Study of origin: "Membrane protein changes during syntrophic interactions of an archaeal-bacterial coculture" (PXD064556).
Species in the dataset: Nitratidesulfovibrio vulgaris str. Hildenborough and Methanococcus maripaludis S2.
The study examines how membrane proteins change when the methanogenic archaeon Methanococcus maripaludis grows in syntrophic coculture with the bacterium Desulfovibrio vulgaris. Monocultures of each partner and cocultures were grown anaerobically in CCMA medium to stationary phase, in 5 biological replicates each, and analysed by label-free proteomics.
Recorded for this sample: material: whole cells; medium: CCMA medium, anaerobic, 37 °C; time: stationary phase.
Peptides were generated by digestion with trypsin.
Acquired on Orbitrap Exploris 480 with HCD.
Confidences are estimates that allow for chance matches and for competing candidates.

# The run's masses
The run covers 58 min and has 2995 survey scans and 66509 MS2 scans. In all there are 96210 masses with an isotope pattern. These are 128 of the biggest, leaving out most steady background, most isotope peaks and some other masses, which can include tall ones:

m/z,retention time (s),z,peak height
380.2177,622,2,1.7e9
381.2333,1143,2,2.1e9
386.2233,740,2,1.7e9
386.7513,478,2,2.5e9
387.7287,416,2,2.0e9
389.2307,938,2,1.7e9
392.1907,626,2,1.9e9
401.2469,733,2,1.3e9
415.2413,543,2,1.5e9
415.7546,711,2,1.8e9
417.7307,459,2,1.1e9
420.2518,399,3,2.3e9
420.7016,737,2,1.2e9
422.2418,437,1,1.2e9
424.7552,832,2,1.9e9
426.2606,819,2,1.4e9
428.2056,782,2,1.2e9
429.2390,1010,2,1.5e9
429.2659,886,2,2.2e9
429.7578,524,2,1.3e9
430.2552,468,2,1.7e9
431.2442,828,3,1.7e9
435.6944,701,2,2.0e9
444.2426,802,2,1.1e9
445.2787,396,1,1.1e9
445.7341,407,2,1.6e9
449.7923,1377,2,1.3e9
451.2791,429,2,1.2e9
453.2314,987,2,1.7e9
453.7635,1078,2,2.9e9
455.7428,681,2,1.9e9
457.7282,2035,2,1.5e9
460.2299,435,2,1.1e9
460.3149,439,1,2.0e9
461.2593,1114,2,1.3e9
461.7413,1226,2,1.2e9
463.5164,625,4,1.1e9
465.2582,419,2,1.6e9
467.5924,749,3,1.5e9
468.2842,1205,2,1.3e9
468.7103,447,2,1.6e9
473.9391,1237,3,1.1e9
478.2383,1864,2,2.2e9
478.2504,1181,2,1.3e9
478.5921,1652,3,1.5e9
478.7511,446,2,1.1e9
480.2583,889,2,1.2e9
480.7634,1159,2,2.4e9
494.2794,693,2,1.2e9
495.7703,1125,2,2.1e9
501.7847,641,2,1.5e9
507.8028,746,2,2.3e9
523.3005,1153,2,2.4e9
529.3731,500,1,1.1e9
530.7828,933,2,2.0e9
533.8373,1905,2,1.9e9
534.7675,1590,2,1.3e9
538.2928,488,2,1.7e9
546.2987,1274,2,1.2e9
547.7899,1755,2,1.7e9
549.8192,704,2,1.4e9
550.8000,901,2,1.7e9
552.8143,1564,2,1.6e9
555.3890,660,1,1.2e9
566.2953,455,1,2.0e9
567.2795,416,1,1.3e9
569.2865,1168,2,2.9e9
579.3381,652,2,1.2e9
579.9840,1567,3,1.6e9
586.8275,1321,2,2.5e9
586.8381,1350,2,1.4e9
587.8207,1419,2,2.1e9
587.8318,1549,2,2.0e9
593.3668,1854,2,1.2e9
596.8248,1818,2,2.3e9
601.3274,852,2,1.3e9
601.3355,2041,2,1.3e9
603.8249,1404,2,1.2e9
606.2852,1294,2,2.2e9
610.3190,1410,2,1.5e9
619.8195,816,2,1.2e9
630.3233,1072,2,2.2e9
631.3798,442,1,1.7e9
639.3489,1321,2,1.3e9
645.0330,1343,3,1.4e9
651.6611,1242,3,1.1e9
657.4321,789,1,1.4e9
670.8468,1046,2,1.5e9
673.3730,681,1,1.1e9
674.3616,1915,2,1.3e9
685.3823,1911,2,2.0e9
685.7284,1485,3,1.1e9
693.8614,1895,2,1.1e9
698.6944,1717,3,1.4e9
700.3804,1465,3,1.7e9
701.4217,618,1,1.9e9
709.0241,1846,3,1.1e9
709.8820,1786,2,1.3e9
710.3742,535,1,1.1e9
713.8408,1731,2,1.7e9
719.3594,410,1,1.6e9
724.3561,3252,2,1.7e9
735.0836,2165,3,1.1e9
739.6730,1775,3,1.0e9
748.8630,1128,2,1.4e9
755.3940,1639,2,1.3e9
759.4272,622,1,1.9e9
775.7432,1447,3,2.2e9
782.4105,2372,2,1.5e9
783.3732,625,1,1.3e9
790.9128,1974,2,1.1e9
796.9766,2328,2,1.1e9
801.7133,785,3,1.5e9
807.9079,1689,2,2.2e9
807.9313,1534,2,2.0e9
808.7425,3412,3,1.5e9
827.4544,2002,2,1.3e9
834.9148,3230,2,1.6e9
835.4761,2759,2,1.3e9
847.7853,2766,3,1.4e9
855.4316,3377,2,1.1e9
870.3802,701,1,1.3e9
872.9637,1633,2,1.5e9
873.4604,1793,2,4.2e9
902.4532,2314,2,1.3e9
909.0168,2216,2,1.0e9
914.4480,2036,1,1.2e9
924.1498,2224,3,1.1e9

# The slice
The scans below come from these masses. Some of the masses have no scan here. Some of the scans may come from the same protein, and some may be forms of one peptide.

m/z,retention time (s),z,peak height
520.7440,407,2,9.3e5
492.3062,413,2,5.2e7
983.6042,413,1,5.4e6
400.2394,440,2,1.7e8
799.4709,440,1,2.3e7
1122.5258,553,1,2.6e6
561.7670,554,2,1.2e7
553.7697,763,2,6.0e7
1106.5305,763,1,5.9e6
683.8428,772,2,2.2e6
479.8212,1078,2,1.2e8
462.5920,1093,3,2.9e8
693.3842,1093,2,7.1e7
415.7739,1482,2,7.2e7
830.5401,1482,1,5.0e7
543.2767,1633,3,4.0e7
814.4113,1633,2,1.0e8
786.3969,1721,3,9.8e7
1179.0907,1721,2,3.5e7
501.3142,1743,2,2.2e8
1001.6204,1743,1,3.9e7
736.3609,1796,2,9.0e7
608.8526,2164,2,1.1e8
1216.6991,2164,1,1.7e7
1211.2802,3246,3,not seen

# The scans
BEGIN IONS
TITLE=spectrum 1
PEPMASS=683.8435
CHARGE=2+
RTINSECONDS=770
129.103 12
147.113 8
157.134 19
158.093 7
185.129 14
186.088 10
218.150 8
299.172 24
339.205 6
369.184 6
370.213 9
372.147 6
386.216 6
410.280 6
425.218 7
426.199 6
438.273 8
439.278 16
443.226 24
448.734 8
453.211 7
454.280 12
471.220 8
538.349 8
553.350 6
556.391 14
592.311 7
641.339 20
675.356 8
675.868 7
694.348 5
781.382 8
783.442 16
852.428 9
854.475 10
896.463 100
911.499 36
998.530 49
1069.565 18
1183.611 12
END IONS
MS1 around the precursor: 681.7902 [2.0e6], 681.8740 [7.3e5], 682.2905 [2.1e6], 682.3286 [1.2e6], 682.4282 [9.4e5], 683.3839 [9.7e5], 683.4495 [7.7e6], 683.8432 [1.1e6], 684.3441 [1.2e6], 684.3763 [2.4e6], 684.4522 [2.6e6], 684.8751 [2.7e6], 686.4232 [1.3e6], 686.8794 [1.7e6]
Proposed peptides:
1) AGEGGVPGTPGTPGGR: 90%
Protein: Methlytransferase, UbiE/COQ5 family (DVU_0101, Q72FW2, Nitratidesulfovibrio vulgaris)
Ion assignments:
y1-NH3: 158.093
y4: 386.216
a6: 443.226
y10²⁺: 448.734
b6-H2O: 453.211
b6: 471.220
y7: 641.339
y10: 896.463
Likely interfering peptide: ALNASGATEVHVAK (2+, m/z 684.37): y1 147.113, b2 185.129, y2 218.150, b3 299.172, y4 454.280, y5 553.350, y7 783.442, y8 854.475, y9 911.499, y10 998.530, y11 1069.565, y12 1183.611

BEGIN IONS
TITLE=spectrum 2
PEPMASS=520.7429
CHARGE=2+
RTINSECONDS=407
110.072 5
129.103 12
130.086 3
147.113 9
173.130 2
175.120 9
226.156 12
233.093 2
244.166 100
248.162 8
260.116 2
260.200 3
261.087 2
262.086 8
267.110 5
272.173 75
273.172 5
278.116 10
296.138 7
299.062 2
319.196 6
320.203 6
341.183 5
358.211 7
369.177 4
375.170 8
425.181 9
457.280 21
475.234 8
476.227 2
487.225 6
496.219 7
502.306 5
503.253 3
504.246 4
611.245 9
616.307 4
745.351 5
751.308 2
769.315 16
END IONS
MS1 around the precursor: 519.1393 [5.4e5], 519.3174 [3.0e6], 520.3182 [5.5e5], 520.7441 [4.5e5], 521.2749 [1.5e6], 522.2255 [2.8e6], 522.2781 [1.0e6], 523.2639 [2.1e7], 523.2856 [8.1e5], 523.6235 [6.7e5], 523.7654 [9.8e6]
Proposed peptides:
1) ASHEASADPR: 99%
Protein: Methlytransferase, UbiE/COQ5 family (DVU_0101, Q72FW2, Nitratidesulfovibrio vulgaris)
Ion assignments:
imm(H): 110.072
y1: 175.120
y2: 272.173
b3: 296.138
b4: 425.181
b5: 496.219
y6: 616.307
y7: 745.351
b8-H2O: 751.308
b8: 769.315

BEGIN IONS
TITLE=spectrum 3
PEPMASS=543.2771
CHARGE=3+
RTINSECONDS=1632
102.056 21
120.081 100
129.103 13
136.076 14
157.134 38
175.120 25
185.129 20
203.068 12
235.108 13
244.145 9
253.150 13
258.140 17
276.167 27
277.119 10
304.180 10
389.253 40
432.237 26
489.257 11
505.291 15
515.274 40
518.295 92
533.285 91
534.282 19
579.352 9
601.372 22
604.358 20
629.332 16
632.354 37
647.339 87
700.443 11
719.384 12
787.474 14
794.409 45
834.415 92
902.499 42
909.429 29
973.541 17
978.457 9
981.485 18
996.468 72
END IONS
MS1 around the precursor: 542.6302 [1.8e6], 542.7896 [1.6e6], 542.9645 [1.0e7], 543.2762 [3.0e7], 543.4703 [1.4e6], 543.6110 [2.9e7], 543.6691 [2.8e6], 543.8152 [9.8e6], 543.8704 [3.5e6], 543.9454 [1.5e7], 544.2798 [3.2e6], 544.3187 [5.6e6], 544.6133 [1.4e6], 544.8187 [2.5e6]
Proposed peptides:
1) RFQTVSDFEEITR: 99%
Protein: Large ribosomal subunit protein uL2 (rplB, Q72CH7, Nitratidesulfovibrio vulgaris)
Ion assignments:
imm(E): 102.056
imm(F): 120.081
y1: 175.120
SD internal: 203.068
b4-H2O²⁺: 258.140
y2: 276.167
FE internal: 277.119
b2: 304.180
y3: 389.253
b3: 432.237
a4: 505.291
b4-H2O: 515.274
y4: 518.295
b4: 533.285
a5: 604.358
y5-H2O: 629.332
b5: 632.354
y5: 647.339
b6: 719.384
y6: 794.409
b7: 834.415
y7: 909.429
y8-H2O: 978.457
b8: 981.485
y8: 996.468
Likely interfering peptide: LADSVELALR (2+, m/z 543.82): b2 185.129, y5 601.372, y6 700.443, y7 787.474, y8 902.499, y9 973.541

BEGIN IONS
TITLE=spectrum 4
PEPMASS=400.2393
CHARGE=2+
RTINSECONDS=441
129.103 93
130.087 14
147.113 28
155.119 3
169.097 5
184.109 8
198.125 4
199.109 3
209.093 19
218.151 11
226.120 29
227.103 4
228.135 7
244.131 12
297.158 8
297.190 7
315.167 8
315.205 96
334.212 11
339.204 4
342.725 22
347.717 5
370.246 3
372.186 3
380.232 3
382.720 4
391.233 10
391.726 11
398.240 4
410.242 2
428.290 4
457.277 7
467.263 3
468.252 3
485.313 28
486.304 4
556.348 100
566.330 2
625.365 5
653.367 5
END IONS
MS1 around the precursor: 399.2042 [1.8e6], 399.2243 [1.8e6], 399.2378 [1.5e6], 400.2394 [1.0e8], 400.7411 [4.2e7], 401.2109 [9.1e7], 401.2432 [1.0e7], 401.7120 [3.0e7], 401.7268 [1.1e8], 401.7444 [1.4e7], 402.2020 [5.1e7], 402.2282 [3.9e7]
Proposed peptides:
1) DKAGIPAK: 99%
Protein: Large ribosomal subunit protein uL2 (rplB, Q72CH7, Nitratidesulfovibrio vulgaris)
Ion assignments:
y1-H2O: 129.103
y1-NH3: 130.087
y1: 147.113
PA internal: 169.097
y2: 218.151
b2-H2O: 226.120
b2-NH3: 227.103
b2: 244.131
b3-H2O: 297.158
b3: 315.167
y3: 315.205
y7-NH3²⁺: 334.212
AGIP internal: 339.204
y7²⁺: 342.725
KAGI internal: 370.246
b4: 372.186
prec-H2O²⁺: 391.233
prec-NH3²⁺: 391.726
y4: 428.290
b5-H2O: 467.263
b5-NH3: 468.252
y5: 485.313
y6: 556.348
b7: 653.367

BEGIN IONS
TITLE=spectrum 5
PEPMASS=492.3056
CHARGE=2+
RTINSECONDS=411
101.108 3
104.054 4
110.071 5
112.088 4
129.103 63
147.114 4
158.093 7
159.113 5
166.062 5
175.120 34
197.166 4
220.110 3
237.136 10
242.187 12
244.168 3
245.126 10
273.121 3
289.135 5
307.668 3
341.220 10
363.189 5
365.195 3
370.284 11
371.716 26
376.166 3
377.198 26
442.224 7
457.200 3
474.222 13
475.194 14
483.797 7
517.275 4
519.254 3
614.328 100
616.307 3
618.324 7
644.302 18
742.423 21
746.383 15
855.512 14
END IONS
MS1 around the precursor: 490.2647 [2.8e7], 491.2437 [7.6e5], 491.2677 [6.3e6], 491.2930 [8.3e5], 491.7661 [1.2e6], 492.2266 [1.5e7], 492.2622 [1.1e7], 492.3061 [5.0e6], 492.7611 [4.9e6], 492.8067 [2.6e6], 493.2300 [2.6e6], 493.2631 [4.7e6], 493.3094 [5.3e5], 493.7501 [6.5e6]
Proposed peptides:
1) KLKPTSPGR: 99%
Protein: Large ribosomal subunit protein uL2 (rplB, Q72CH7, Nitratidesulfovibrio vulgaris)
Ion assignments:
a1: 101.108
imm(R-NH3): 112.088
y1-NH3: 158.093
y1: 175.120
b2: 242.187
y6²⁺: 307.668
b3: 370.284
y7²⁺: 371.716
prec-NH3²⁺: 483.797
y5: 517.275
y6: 614.328
y7: 742.423
y8: 855.512

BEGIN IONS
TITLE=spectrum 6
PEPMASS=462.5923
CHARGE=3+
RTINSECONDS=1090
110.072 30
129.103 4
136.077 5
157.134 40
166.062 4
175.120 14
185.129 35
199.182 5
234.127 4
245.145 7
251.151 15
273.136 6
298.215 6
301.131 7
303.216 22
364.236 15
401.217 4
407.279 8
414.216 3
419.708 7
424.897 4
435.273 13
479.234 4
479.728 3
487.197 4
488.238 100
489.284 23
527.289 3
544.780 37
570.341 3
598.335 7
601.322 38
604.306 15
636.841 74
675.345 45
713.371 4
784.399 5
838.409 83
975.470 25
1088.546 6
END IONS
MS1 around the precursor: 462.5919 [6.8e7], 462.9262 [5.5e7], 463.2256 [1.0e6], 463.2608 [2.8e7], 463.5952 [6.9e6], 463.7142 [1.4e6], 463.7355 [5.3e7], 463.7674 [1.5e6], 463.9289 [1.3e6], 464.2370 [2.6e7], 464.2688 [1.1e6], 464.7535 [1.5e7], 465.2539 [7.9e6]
Proposed peptides:
1) IALLHYADGEKR: 99%
Protein: Large ribosomal subunit protein uL2 (rplB, Q72CH7, Nitratidesulfovibrio vulgaris)
Ion assignments:
imm(H): 110.072
imm(Y): 136.077
a2: 157.134
y1: 175.120
b2: 185.129
y4²⁺: 245.145
LH internal: 251.151
HY-CO internal: 273.136
b3: 298.215
HY internal: 301.131
y2: 303.216
LLH internal: 364.236
y10³⁺: 401.217
LHY internal: 414.216
y7²⁺: 419.708
y11³⁺: 424.897
ALLH internal: 435.273
y8-H2O²⁺: 479.234
y8-NH3²⁺: 479.728
HYAD internal: 487.197
y8²⁺: 488.238
y4: 489.284
y9²⁺: 544.780
y10²⁺: 601.322
y5: 604.306
y11²⁺: 636.841
y6: 675.345
y7: 838.409
y8: 975.470
y9: 1088.546

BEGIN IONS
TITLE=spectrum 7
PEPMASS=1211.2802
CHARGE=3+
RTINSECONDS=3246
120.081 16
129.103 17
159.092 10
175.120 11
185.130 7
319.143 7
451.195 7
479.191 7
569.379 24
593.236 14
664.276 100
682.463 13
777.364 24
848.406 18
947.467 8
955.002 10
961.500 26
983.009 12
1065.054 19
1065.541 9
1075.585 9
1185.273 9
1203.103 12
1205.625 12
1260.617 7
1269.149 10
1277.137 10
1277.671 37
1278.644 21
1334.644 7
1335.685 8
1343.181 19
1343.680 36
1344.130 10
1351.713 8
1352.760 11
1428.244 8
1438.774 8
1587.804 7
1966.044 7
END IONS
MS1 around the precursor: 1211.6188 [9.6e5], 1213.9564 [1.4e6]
Proposed peptides: unassigned

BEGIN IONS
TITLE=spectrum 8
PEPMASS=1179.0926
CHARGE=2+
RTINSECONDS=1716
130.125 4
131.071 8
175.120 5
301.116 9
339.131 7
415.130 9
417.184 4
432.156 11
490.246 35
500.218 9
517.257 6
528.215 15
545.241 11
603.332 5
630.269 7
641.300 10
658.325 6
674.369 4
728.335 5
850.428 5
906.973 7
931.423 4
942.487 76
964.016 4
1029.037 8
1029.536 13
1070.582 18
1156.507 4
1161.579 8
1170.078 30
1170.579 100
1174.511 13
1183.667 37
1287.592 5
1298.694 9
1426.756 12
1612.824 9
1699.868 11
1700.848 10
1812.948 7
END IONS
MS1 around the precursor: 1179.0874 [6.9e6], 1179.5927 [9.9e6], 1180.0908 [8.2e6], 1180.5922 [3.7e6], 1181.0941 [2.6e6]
Proposed peptides:
1) QGDMILSGEGADIKPGNALPMSR: 99%
Protein: Large ribosomal subunit protein uL2 (rplB, Q72CH7, Nitratidesulfovibrio vulgaris)
Ion assignments:
y1: 175.120
b3: 301.116
b4-NH3: 415.130
GDMI internal: 417.184
b4: 432.156
y4: 490.246
b5-NH3: 528.215
b5: 545.241
y5: 603.332
b6-NH3: 641.300
b6: 658.325
y6: 674.369
b7-NH3: 728.335
y17²⁺: 850.428
y18²⁺: 906.973
b9: 931.423
y9: 942.487
y20²⁺: 1029.037
y20²⁺+i: 1029.536
y10: 1070.582
b12-H2O: 1156.507
prec-H2O²⁺: 1170.078
prec-NH3²⁺: 1170.579
b12: 1174.511
y11: 1183.667
b13: 1287.592
y12: 1298.694
y14: 1426.756
y16: 1612.824
y18: 1812.948

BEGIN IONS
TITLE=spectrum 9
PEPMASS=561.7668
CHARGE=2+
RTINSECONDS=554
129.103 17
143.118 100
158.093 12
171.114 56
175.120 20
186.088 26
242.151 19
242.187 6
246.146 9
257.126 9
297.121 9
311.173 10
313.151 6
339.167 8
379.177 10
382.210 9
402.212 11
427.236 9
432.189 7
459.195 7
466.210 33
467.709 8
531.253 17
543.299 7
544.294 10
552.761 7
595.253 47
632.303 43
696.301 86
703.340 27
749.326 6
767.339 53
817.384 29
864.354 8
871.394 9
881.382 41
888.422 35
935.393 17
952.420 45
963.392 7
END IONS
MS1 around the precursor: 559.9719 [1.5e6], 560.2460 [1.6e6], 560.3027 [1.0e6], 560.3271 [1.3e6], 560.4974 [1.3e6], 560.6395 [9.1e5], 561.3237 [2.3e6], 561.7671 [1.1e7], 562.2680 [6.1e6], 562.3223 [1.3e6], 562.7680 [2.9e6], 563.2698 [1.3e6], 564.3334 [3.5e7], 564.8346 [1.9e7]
Proposed peptides:
1) GIANATESGM[Oxidation]R: 99%
Protein: Methyl-accepting chemotaxis protein (DVU_1884, Q72AV6, Nitratidesulfovibrio vulgaris)
Ion assignments:
a2: 143.118
y1-NH3: 158.093
b2: 171.114
y1: 175.120
AN internal: 186.088
b3: 242.151
ANA internal: 257.126
b4-NH3: 339.167
y3: 379.177
y4-CH4SO: 402.212
b5: 427.236
y8-H2O²⁺: 432.189
y4: 466.210
y9-H2O²⁺: 467.709
y5-CH4SO: 531.253
prec-H2O²⁺: 552.761
y5: 595.253
y6-CH4SO: 632.303
y6: 696.301
y7-CH4SO: 703.340
y7-H2O: 749.326
y7: 767.339
y8-CH4SO: 817.384
y8-NH3: 864.354
y8: 881.382
y9-CH4SO: 888.422
y9-NH3: 935.393
y9: 952.420

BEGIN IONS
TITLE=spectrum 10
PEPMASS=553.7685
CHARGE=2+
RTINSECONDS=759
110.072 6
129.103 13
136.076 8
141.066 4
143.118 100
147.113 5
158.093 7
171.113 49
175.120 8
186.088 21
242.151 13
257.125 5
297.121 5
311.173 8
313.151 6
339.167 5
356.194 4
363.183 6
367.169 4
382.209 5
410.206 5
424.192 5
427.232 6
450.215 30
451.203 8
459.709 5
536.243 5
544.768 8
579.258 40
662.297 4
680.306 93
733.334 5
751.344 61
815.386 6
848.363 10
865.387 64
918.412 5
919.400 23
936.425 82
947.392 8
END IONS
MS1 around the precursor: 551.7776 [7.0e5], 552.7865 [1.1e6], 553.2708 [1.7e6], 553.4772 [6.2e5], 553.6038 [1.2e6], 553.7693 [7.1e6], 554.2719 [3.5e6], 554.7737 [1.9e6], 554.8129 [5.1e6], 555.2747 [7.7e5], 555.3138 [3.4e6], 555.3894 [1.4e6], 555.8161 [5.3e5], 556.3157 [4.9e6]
Relative to scan 9, this peptide measures about 16.00 Da lighter. Shared peaks include that scan's b2, b3, b5 and y1. Moved by the same mass: that scan's y3 to 363.183, y4 to 450.215, y5 to 579.258, y6 to 680.306, y7 to 751.344.
Proposed peptides:
1) GIANATESGMR: 99%
Protein: Methyl-accepting chemotaxis protein (DVU_1884, Q72AV6, Nitratidesulfovibrio vulgaris)
Ion assignments:
a2: 143.118
y1-NH3: 158.093
b2: 171.113
y1: 175.120
AN internal: 186.088
b3: 242.151
ANA internal: 257.125
b4-NH3: 339.167
b4: 356.194
y3: 363.183
y7-H2O²⁺: 367.169
b5-NH3: 410.206
y8-H2O²⁺: 424.192
b5: 427.232
y4: 450.215
y9-H2O²⁺: 459.709
prec-H2O²⁺: 544.768
y5: 579.258
y6-H2O: 662.297
y6: 680.306
y7-H2O: 733.334
y7: 751.344
y8-NH3: 848.363
y8: 865.387
y9-H2O: 918.412
y9-NH3: 919.400
y9: 936.425

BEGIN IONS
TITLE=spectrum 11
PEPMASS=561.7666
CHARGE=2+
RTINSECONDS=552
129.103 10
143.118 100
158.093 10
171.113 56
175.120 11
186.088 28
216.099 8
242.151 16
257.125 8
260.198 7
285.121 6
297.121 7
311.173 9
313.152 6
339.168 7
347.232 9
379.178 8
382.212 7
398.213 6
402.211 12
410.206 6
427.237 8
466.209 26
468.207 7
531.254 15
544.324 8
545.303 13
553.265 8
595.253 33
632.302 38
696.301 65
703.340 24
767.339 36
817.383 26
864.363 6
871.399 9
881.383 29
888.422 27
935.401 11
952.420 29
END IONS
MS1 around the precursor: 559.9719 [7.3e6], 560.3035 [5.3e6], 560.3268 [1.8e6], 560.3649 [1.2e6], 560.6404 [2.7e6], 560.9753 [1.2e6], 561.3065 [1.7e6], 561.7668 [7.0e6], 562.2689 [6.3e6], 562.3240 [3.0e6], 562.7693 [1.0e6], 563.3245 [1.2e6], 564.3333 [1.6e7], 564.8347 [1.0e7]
The same precursor as scan 9 and at about the same time. Shared peaks include scan 9's y1, y3, y4, y5, y6, y7, y8 and y9.
Proposed peptides:
1) GIANATESGM[Oxidation]R: 99%
Protein: Methyl-accepting chemotaxis protein (DVU_1884, Q72AV6, Nitratidesulfovibrio vulgaris)
Ion assignments:
a2: 143.118
y1-NH3: 158.093
b2: 171.113
y1: 175.120
AN internal: 186.088
b3: 242.151
ANA internal: 257.125
b4-NH3: 339.168
y3: 379.178
y4-CH4SO: 402.211
b5-NH3: 410.206
y4: 466.209
y5-CH4SO: 531.254
y5: 595.253
y6-CH4SO: 632.302
y6: 696.301
y7-CH4SO: 703.340
y7: 767.339
y8-CH4SO: 817.383
y8-NH3: 864.363
y8: 881.383
y9-CH4SO: 888.422
y9-NH3: 935.401
y9: 952.420

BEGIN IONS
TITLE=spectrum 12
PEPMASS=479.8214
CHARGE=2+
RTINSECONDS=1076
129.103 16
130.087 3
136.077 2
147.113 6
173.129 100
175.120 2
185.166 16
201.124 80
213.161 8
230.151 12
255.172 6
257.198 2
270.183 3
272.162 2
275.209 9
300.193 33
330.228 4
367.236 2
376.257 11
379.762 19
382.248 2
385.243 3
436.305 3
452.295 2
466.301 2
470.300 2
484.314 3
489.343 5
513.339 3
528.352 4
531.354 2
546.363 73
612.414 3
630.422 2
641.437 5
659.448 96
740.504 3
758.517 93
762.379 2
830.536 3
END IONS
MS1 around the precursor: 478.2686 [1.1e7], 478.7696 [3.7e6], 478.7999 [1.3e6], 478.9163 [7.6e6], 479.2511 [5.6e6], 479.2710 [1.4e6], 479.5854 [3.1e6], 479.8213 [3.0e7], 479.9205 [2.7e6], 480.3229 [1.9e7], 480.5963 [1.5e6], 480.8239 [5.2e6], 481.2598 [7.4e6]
Proposed peptides:
1) SLVIGLTKK: 99%
Protein: Large ribosomal subunit protein uL2 (rplB, Q72CH7, Nitratidesulfovibrio vulgaris)
Ion assignments:
y1-H2O: 129.103
y1-NH3: 130.087
y1: 147.113
a2: 173.129
LV-CO internal: 185.166
b2: 201.124
LV internal: 213.161
TK internal: 230.151
y2-H2O: 257.198
VIG internal: 270.183
GLT internal: 272.162
y2: 275.209
b3: 300.193
y6²⁺: 330.228
y3: 376.257
y7²⁺: 379.762
y8²⁺: 436.305
b5: 470.300
y4: 489.343
y5-H2O: 528.352
y5: 546.363
y6-H2O: 641.437
y6: 659.448
y7-H2O: 740.504
y7: 758.517

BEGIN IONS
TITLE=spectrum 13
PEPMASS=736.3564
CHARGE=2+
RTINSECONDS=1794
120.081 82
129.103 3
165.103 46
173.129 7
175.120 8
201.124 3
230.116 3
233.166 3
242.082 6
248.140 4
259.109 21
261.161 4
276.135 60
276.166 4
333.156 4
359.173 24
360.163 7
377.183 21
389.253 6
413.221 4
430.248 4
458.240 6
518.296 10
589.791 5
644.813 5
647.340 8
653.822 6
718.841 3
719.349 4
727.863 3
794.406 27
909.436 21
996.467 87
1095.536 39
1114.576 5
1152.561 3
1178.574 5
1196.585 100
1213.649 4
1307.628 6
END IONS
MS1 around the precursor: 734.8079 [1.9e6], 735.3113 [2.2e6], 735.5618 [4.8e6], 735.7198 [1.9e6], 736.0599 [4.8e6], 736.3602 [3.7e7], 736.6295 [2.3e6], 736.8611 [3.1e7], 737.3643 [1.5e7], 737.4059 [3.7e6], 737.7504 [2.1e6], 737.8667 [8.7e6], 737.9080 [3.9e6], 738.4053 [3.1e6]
Against scan 3, this peptide measures about 156.11 Da lighter. Recurring here: that scan's y1, y2, y3, y4, y5, y6, y7 and y8. Moved by the same mass: scan 3's b4 to 377.183 (b3 here).
Proposed peptides:
1) FQTVSDFEEITR: 90%
Protein: Large ribosomal subunit protein uL2 (rplB, Q72CH7, Nitratidesulfovibrio vulgaris)
Ion assignments:
imm(F): 120.081
TV-CO internal: 173.129
y1: 175.120
TV internal: 201.124
QT internal: 230.116
a2: 248.140
b2-NH3: 259.109
b2: 276.135
y2: 276.166
b3-H2O: 359.173
b3: 377.183
y3: 389.253
b4-H2O: 458.240
y4: 518.296
y10-H2O²⁺: 589.791
y5: 647.340
y11-H2O²⁺: 653.822
y6: 794.406
y7: 909.436
y8: 996.467
y9: 1095.536
y10-H2O: 1178.574
y10: 1196.585
y11-NH3: 1307.628

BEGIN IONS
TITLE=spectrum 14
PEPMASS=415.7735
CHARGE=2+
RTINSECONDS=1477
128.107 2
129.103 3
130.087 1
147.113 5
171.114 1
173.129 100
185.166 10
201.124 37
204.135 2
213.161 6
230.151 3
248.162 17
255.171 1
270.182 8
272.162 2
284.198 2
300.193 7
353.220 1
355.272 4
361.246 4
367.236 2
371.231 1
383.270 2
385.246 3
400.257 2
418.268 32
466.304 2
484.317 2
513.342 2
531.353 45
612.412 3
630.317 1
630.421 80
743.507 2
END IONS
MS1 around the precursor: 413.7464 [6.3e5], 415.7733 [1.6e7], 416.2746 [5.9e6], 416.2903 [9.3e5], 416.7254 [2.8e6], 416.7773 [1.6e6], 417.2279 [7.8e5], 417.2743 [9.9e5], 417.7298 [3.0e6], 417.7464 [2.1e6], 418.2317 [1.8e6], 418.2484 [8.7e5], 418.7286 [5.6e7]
Relative to scan 12, this peptide measures about 128.10 Da lighter. Recurring here: that scan's b2, b3 and y1. Moved by the same mass: that scan's y3 to 248.162 (y2 here), y4 to 361.246 (y3 here), y5 to 418.268 (y4 here), y6 to 531.353 (y5 here), y7 to 630.421 (y6 here).
Proposed peptides:
1) SLVIGLTK: 99%
Protein: Large ribosomal subunit protein uL2 (rplB, Q72CH7, Nitratidesulfovibrio vulgaris)
Ion assignments:
y1-H2O: 129.103
y1-NH3: 130.087
y1: 147.113
IG internal: 171.114
a2: 173.129
LV-CO internal: 185.166
b2: 201.124
LV internal: 213.161
y2-H2O: 230.151
y2: 248.162
VIG internal: 270.182
GLT internal: 272.162
IGL internal: 284.198
b3: 300.193
y3: 361.246
LVIG internal: 383.270
IGLT internal: 385.246
y4-H2O: 400.257
y4: 418.268
y5-H2O: 513.342
y5: 531.353
y6-H2O: 612.412
y6: 630.421
y7: 743.507

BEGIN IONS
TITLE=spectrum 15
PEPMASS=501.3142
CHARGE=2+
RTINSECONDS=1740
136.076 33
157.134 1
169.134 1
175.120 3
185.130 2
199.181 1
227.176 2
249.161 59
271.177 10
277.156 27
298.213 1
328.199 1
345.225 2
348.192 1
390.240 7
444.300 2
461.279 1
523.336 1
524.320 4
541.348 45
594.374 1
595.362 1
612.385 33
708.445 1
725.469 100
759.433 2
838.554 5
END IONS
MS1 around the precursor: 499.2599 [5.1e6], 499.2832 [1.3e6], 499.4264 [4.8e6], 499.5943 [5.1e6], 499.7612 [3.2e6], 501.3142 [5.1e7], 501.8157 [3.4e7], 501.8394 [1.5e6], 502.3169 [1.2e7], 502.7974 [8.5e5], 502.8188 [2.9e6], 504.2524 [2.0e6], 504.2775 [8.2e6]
Proposed peptides:
1) YILAPVGIR: 99%
Protein: Large ribosomal subunit protein uL2 (rplB, Q72CH7, Nitratidesulfovibrio vulgaris)
Ion assignments:
imm(Y): 136.076
LA-CO internal: 157.134
y1: 175.120
LA internal: 185.130
IL-CO internal: 199.181
IL internal: 227.176
a2: 249.161
y5²⁺: 271.177
b2: 277.156
ILA internal: 298.213
y3-NH3: 328.199
y3: 345.225
b3: 390.240
b4: 461.279
y5-NH3: 524.320
y5: 541.348
y6-NH3: 595.362
y6: 612.385
y7-NH3: 708.445
y7: 725.469
y8: 838.554

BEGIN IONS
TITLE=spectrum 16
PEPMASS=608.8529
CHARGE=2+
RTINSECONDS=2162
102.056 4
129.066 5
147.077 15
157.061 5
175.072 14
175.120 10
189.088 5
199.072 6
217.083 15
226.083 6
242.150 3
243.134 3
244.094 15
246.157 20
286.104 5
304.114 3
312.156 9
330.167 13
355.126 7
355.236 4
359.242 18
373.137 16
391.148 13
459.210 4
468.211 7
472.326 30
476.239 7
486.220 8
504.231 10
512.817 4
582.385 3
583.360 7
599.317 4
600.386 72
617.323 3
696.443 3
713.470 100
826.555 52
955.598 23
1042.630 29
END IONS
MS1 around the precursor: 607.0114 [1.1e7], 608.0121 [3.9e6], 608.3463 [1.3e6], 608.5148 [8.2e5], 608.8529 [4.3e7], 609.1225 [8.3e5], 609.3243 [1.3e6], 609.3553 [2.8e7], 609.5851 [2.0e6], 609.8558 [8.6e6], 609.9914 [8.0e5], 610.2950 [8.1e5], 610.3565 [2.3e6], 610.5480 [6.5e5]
Proposed peptides:
1) SSSELLQLIAR: 99%
Protein: Methyl-accepting chemotaxis protein (DVU_1884, Q72AV6, Nitratidesulfovibrio vulgaris)
Ion assignments:
imm(E): 102.056
a2: 147.077
b2-H2O: 157.061
b2: 175.072
y1: 175.120
SE-CO internal: 189.088
SE-H2O internal: 199.072
SE internal: 217.083
LQ internal: 242.150
EL internal: 243.134
b3-H2O: 244.094
y2: 246.157
SSE-H2O internal: 286.104
SSE internal: 304.114
SEL-H2O internal: 312.156
SEL internal: 330.167
LLQ internal: 355.236
y3: 359.242
b4-H2O: 373.137
b4: 391.148
y4: 472.326
a5: 476.239
b5-H2O: 486.220
b5: 504.231
y9-H2O²⁺: 512.817
y5-NH3: 583.360
y5: 600.386
b6: 617.323
y6-NH3: 696.443
y6: 713.470
y7: 826.555
y8: 955.598
y9: 1042.630

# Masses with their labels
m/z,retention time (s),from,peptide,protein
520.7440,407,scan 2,ASHEASADPR,"Methlytransferase, UbiE/COQ5 family (Q72FW2)"
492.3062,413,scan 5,KLKPTSPGR,rplB
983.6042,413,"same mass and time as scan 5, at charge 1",KLKPTSPGR,rplB
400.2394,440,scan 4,DKAGIPAK,rplB
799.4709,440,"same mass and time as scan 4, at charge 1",DKAGIPAK,rplB
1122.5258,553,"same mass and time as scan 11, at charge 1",GIANATESGM[Oxidation]R,Methyl-accepting chemotaxis protein (Q72AV6)
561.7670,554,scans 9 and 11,GIANATESGM[Oxidation]R,Methyl-accepting chemotaxis protein (Q72AV6)
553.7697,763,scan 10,GIANATESGMR,Methyl-accepting chemotaxis protein (Q72AV6)
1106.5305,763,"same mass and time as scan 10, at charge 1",GIANATESGMR,Methyl-accepting chemotaxis protein (Q72AV6)
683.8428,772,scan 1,AGEGGVPGTPGTPGGR,"Methlytransferase, UbiE/COQ5 family (Q72FW2)"
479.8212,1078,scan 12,SLVIGLTKK,rplB
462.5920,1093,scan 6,IALLHYADGEKR,rplB
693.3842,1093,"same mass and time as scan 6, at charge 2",IALLHYADGEKR,rplB
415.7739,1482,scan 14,SLVIGLTK,rplB
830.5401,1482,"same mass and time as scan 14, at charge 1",SLVIGLTK,rplB
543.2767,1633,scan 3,RFQTVSDFEEITR,rplB
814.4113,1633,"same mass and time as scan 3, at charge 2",RFQTVSDFEEITR,rplB
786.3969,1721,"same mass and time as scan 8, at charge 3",QGDMILSGEGADIKPGNALPMSR,rplB
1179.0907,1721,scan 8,QGDMILSGEGADIKPGNALPMSR,rplB
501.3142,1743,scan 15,YILAPVGIR,rplB
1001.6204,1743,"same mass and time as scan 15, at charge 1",YILAPVGIR,rplB
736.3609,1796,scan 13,FQTVSDFEEITR,rplB
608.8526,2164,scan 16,SSSELLQLIAR,Methyl-accepting chemotaxis protein (Q72AV6)
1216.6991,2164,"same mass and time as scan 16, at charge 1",SSSELLQLIAR,Methyl-accepting chemotaxis protein (Q72AV6)
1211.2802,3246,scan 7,unknown,-

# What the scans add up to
- Scans 1 and 2: 2 peptides of Methlytransferase, UbiE/COQ5 family (DVU_0101, Q72FW2, Nitratidesulfovibrio vulgaris). These scans cover residues 21-30 and 229-244 of its 508 residues.
- Scans 3, 4, 5, 6, 8, 12, 13, 14 and 15: 9 peptides of Large ribosomal subunit protein uL2 (rplB, Q72CH7, Nitratidesulfovibrio vulgaris). These scans cover residues 5-26, 32-40, 70-77 and 91-134 of its 276 residues.
- Scans 9, 10, 11 and 16: 2 peptides of Methyl-accepting chemotaxis protein (DVU_1884, Q72AV6, Nitratidesulfovibrio vulgaris). These scans cover residues 765-775 and 787-797 of its 800 residues.